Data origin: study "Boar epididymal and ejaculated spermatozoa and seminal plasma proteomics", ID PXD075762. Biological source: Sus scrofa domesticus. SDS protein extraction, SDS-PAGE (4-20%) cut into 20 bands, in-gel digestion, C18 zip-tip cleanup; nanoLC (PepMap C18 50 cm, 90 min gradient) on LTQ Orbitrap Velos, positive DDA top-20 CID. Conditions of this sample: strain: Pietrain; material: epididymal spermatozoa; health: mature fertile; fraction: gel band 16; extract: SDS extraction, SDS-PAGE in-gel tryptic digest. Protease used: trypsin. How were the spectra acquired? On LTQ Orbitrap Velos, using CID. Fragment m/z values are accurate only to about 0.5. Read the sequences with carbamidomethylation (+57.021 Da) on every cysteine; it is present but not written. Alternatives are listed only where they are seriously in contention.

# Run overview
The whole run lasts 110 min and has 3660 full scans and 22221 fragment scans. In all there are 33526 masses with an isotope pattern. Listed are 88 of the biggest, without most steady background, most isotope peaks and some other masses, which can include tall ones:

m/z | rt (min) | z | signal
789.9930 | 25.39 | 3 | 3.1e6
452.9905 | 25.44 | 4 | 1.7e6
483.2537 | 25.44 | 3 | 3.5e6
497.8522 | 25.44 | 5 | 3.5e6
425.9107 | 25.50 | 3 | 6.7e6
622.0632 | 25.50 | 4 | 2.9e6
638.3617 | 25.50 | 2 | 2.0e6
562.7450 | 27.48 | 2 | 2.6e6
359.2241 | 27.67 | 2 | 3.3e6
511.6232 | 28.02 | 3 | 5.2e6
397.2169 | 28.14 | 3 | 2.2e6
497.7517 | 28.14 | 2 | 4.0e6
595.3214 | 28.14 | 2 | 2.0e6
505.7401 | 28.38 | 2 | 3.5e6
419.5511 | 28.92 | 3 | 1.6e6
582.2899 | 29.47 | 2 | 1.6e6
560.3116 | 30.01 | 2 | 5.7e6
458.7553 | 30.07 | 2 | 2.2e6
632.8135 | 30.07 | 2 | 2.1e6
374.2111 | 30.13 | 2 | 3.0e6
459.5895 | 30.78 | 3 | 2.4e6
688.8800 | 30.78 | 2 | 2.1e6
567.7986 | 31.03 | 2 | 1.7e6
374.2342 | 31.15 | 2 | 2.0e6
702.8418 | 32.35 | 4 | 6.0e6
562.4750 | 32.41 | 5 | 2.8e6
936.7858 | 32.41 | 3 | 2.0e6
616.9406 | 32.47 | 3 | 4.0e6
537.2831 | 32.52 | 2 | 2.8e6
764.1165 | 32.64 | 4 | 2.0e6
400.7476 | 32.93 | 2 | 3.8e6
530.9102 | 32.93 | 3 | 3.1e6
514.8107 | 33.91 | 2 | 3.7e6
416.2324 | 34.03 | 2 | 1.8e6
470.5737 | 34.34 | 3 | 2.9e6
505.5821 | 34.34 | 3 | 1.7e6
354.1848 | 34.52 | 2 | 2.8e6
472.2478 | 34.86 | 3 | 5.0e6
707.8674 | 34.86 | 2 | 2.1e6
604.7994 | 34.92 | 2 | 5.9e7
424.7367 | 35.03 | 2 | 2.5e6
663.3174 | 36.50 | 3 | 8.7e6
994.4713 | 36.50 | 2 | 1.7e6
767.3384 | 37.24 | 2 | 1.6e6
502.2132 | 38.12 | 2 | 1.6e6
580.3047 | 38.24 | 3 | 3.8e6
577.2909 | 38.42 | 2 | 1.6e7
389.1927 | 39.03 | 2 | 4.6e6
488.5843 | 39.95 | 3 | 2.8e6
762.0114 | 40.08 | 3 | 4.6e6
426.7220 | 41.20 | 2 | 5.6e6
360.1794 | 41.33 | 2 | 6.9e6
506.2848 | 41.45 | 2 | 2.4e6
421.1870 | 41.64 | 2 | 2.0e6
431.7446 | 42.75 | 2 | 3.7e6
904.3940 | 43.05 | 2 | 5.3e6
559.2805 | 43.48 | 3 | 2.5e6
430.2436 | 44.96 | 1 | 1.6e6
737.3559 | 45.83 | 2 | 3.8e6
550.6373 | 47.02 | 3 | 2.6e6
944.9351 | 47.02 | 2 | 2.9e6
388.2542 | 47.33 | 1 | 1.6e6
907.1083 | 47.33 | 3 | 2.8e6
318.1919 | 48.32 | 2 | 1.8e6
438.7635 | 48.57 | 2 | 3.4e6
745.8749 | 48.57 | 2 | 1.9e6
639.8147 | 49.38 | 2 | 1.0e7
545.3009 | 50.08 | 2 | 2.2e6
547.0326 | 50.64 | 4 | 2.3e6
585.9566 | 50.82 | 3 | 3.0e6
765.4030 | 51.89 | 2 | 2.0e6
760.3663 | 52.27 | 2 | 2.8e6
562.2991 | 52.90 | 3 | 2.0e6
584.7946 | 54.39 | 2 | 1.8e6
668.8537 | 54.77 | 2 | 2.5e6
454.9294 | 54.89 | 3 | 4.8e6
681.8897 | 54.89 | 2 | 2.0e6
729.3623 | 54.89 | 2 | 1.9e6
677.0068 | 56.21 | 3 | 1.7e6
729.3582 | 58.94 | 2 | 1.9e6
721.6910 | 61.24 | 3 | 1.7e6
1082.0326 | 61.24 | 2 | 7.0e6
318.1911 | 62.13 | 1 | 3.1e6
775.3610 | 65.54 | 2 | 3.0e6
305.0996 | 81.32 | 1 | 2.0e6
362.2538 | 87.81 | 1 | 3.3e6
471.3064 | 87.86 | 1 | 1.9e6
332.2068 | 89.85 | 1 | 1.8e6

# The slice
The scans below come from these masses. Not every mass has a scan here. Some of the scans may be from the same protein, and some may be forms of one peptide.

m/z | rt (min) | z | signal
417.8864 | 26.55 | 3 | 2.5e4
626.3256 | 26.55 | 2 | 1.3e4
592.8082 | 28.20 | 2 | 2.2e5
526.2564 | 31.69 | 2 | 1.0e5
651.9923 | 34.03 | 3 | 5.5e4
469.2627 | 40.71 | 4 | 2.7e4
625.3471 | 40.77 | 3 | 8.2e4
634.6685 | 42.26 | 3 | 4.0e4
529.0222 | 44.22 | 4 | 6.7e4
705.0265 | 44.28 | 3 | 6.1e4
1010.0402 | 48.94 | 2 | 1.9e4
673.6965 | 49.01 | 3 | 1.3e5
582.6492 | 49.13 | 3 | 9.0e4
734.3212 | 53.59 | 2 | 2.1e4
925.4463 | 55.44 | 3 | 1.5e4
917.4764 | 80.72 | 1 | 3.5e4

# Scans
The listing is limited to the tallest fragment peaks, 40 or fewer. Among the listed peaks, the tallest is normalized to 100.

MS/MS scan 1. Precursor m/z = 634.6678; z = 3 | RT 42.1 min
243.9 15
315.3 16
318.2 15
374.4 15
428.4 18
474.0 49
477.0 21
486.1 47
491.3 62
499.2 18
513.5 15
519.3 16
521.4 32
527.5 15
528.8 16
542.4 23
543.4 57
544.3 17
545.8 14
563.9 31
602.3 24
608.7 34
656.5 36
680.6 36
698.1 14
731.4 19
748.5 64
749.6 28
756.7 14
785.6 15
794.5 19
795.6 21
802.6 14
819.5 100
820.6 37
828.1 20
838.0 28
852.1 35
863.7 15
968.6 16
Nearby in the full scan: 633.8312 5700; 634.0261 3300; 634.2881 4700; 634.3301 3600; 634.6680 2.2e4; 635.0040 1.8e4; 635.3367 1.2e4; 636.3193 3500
Match: KADLDIKDAIAQESTQR
Match probability: 0.99
Source protein: Chromosome 6 C16orf78 homolog (C6H16orf78, F1REZ4)
Annotated peaks: 315.3 is b3 | 428.4 is b4 | 477.0 is b9-H2O++ | 486.1 is b9++ | 491.3 is y4 | 542.4 is b10++ | 543.4 is b5 | 544.3 is b5 M+1 | 602.3 is y5-H2O | 656.5 is b6 | 680.6 is y12++ | 731.4 is y6-NH3 | 748.5 is y6 | 749.6 is y6 M+1 | 785.6 is y14-H2O++ | 794.5 is y14++ | 819.5 is y7 | 820.6 is y7 M+1 | 852.1 is y15++

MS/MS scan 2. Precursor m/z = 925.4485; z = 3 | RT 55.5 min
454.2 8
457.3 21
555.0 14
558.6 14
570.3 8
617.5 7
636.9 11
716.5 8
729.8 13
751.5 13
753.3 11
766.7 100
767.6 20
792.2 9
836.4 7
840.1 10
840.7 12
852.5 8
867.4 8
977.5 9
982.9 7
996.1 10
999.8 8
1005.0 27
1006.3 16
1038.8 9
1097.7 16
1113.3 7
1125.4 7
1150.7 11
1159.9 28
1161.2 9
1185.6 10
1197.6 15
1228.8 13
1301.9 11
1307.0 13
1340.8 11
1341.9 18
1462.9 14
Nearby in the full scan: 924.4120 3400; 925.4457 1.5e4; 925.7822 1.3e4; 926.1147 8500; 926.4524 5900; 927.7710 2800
Match: KYPETQTESQEIGWDSEPLVNPAR
Match probability: 0.90
Source protein: Cilia and flagella associated protein 144 (CFAP144, F1SFB7)
Annotated peaks: 457.3 is y4 | 766.7 is y7 | 767.6 is y7 M+1 | 792.2 is y14++ | 977.5 is b8 | 996.1 is b17-H2O++ | 1005.0 is b17++ | 1097.7 is y10 | 1150.7 is b20-H2O++ | 1159.9 is b20++ | 1340.8 is y12

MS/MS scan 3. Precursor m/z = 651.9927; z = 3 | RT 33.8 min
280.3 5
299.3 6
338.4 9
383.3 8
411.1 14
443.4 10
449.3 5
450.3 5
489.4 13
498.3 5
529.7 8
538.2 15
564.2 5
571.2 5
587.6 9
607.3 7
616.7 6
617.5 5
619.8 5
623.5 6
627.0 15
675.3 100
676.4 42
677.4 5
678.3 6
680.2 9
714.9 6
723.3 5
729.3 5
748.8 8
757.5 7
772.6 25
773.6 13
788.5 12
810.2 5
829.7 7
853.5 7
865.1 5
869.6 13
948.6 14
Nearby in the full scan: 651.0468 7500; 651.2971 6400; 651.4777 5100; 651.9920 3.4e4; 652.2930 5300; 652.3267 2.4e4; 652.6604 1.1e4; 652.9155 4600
Match: [-17.0265]-QSVLGQKPGCKIPECNR
Match probability: 0.90
Source protein: Testis expressed 54 (TEX54, A0A8W4FMD0)
Annotated peaks: 338.4 is y5++ | 449.3 is y3 | 675.3 is y5 | 676.4 is y5 M+1 | 680.2 is y11++ or b13-H2O++ | 772.6 is y13++ | 788.5 is y6 | 869.6 is y15-H2O++

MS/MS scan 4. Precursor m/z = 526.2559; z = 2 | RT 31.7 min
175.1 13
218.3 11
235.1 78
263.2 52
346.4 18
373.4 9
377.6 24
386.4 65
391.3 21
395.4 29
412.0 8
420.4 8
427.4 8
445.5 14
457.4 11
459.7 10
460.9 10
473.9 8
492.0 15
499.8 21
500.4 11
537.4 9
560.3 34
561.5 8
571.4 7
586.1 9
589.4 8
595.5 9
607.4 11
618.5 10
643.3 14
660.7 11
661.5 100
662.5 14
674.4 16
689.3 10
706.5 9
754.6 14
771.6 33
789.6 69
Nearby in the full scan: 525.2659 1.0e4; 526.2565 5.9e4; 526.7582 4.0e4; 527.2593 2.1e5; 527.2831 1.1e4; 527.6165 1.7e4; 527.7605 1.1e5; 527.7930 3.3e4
Match: DFQTDVQAK
Match probability: 0.99
Source protein: Testis expressed 54 (TEX54, A0A8W4FMD0)
Annotated peaks: 218.3 is y2 | 235.1 is a2 | 263.2 is b2 | 346.4 is y3 | 373.4 is b3-H2O | 391.3 is b3 | 395.4 is y7++ | 427.4 is y4-H2O | 445.5 is y4 | 560.3 is y5 | 561.5 is y5 M+1 | 589.4 is b5-H2O | 607.4 is b5 | 661.5 is y6 | 662.5 is y6 M+1 | 706.5 is b6 | 789.6 is y7

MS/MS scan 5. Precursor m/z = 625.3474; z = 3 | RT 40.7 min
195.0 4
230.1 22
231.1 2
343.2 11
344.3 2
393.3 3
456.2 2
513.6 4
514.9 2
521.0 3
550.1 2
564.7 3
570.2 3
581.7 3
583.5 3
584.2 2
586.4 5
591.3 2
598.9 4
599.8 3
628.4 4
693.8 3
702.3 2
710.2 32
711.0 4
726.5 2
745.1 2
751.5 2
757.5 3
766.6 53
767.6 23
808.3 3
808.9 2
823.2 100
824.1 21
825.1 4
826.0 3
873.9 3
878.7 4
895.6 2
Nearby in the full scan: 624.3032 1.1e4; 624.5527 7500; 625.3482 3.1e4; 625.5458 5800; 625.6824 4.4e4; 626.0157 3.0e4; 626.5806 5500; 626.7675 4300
Match: TQILYTQYHVNPLRK
Match probability: 0.90
Source protein: Cilia and flagella associated protein 144 (CFAP144, F1SFB7)
Annotated peaks: 230.1 is b2 | 343.2 is b3 | 456.2 is b4 | 628.4 is y10++ | 702.3 is b6-H2O | 710.2 is y11++ | 726.5 is y6 | 766.6 is y12++ | 823.2 is y13++

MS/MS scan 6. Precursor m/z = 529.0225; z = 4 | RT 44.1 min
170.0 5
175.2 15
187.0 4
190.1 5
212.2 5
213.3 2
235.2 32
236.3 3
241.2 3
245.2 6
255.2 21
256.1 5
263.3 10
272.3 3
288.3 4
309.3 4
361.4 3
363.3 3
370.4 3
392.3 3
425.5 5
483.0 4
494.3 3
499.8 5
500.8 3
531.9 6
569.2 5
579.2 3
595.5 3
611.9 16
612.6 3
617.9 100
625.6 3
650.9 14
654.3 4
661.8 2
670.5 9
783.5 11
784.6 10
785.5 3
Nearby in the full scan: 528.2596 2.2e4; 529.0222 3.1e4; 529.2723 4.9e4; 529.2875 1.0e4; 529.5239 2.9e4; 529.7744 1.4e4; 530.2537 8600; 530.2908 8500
Match: YVEEPRTQLEENISHLR
Match probability: 0.99
Source protein: MICOS complex subunit (APOO, A0A8D1MC70)
Annotated peaks: 175.2 is y1 | 235.2 is a2 | 245.2 is b2-H2O | 263.3 is b2 | 288.3 is y2 | 392.3 is b3 | 425.5 is y3 | 617.9 is y15+++ | 625.6 is y5 | 650.9 is y16+++ | 670.5 is y11++

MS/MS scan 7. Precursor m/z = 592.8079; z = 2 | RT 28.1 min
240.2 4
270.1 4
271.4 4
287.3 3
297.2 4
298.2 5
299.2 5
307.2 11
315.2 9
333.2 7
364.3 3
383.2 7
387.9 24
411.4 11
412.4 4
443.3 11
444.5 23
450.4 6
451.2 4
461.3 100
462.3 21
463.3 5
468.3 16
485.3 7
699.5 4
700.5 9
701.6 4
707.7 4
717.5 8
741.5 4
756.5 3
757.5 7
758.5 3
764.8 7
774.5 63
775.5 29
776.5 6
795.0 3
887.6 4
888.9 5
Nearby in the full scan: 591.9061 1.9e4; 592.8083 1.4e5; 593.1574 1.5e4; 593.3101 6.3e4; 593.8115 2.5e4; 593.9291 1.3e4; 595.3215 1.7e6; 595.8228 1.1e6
Match: [-17.0265]-QSVLGQKPGCK
Match probability: 0.99
Source protein: Testis expressed 54 (TEX54, A0A8W4FMD0)
Annotated peaks: 298.2 is b3 | 307.2 is y2 | 364.3 is y3 | 383.2 is a4 | 387.9 is y7++ | 411.4 is b4 or b8++ | 443.3 is y4-H2O | 444.5 is y8++ | 450.4 is b5-H2O | 461.3 is y4 | 462.3 is y4 M+1 | 468.3 is b5 | 699.5 is y6-H2O | 700.5 is y6-NH3 | 701.6 is y6-NH3 M+1 | 717.5 is y6 | 756.5 is y7-H2O | 757.5 is y7-NH3 | 758.5 is y7-NH3 M+1 | 774.5 is y7 | 775.5 is y7 M+1 | 887.6 is y8

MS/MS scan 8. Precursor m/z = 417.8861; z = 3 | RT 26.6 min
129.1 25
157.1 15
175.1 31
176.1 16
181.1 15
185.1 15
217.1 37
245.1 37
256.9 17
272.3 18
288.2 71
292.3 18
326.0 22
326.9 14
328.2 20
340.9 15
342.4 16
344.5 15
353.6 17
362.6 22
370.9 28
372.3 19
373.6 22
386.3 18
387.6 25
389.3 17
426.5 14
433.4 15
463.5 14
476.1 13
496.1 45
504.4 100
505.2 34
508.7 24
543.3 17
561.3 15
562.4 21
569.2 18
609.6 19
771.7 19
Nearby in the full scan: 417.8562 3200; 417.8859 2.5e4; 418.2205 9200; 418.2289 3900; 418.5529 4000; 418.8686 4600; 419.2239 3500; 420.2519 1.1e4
Match: DEVHQNQILR
Match probability: 0.99
Source protein: Cilia and flagella associated protein 144 (CFAP144, F1SFB7)
Annotated peaks: 157.1 is y1-H2O | 175.1 is y1 | 217.1 is a2 | 245.1 is b2 | 288.2 is y2 | 362.6 is b6++ | 386.3 is y6++ | 426.5 is b7++ | 504.4 is y8++ | 569.2 is y9++ | 771.7 is y6

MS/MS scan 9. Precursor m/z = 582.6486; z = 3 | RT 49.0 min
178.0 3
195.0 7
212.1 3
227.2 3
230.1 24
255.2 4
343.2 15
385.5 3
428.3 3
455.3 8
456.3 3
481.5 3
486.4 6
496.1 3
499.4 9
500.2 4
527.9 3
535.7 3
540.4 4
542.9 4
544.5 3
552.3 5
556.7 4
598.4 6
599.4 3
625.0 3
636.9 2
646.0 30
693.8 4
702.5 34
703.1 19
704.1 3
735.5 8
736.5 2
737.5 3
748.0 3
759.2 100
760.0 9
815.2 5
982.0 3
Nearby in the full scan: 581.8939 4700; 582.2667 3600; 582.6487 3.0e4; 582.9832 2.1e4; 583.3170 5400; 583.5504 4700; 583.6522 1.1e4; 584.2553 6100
Against scan 5, the neutral mass is about 128.10 Da lighter. Recurring here: that scan's b2 and b3. Shifted by that mass, divided by the ion's charge: scan 5's y6 to 598.4 (y5 here), y11++ to 646.0 (y10++ here), y12++ to 702.5 (y11++ here), y13++ to 759.2 (y12++ here).
Match: TQILYTQYHVNPLR
Match probability: 0.99
Source protein: Cilia and flagella associated protein 144 (CFAP144, F1SFB7)
Annotated peaks: 212.1 is b2-H2O | 230.1 is b2 | 343.2 is b3 | 499.4 is y4 | 598.4 is y5 | 646.0 is y10++ | 702.5 is y11++ | 735.5 is y6 | 736.5 is y6 M+1 | 759.2 is y12++

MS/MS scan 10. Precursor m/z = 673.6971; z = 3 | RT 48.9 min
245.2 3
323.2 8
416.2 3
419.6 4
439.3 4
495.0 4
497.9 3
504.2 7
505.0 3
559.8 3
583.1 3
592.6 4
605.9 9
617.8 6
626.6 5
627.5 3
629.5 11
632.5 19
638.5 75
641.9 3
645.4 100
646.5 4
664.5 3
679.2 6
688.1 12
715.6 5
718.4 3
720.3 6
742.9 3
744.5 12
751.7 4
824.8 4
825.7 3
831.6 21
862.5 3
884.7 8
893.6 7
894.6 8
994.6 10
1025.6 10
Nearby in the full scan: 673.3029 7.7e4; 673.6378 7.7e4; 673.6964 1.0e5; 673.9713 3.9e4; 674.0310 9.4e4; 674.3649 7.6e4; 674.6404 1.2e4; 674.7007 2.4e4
Match: AAVKVNELSLYSVPEGQSK
Match probability: 0.90
Source protein: MICOS complex subunit (APOO, A0A8D1MC70)
Annotated peaks: 323.2 is y6++ | 497.9 is y9++ | 629.5 is b12-H2O++ | 638.5 is b12++ | 645.4 is y6 | 646.5 is y6 M+1 | 688.1 is b13++ | 744.5 is y7 | 831.6 is y8 | 884.7 is b17-H2O++ | 893.6 is b17++ | 894.6 is b9-H2O | 994.6 is y9 | 1025.6 is b10

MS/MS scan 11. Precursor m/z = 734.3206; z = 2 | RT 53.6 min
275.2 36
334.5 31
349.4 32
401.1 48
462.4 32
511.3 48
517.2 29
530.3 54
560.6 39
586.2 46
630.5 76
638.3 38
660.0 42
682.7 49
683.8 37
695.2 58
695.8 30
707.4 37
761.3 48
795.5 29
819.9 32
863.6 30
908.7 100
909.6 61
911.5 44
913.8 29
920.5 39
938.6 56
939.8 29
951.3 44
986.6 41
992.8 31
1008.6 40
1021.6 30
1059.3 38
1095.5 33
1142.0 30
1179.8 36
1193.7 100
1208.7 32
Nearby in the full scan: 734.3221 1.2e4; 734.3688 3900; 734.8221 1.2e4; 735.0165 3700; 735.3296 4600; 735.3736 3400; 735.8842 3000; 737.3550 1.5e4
Match: none found

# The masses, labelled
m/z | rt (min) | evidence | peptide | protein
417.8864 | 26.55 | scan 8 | DEVHQNQILR | CFAP144
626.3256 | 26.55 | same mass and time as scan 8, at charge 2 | DEVHQNQILR | CFAP144
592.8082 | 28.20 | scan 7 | [-17.0265]-QSVLGQKPGCK | TEX54
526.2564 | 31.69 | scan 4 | DFQTDVQAK | TEX54
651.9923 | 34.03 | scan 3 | [-17.0265]-QSVLGQKPGCKIPECNR | TEX54
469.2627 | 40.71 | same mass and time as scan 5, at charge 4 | TQILYTQYHVNPLRK | CFAP144
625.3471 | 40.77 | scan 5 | TQILYTQYHVNPLRK | CFAP144
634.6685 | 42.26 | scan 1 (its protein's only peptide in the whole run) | KADLDIKDAIAQESTQR | C6H16orf78 (rests on one peptide)
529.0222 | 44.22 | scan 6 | YVEEPRTQLEENISHLR | APOO
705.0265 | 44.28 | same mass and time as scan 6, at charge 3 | YVEEPRTQLEENISHLR | APOO
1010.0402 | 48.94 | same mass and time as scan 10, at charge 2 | AAVKVNELSLYSVPEGQSK | APOO
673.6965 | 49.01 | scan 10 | AAVKVNELSLYSVPEGQSK | APOO
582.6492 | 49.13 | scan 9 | TQILYTQYHVNPLR | CFAP144
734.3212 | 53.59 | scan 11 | not assigned | -
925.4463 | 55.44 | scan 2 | KYPETQTESQEIGWDSEPLVNPAR | CFAP144
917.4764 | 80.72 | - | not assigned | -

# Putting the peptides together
- Scans 2, 5, 8 and 9: 4 peptides of Cilia and flagella associated protein 144 (CFAP144, F1SFB7). These scans cover residues 12-21, 30-44 and 81-104 of its 135 residues.
- Scans 3, 4 and 7: 3 peptides of Testis expressed 54 (TEX54, A0A8W4FMD0). These scans cover residues 8-16 and 98-114 of its 124 residues.
- Scans 6 and 10: 2 peptides of MICOS complex subunit (APOO, A0A8D1MC70). These scans cover residues 33-68 of its 198 residues.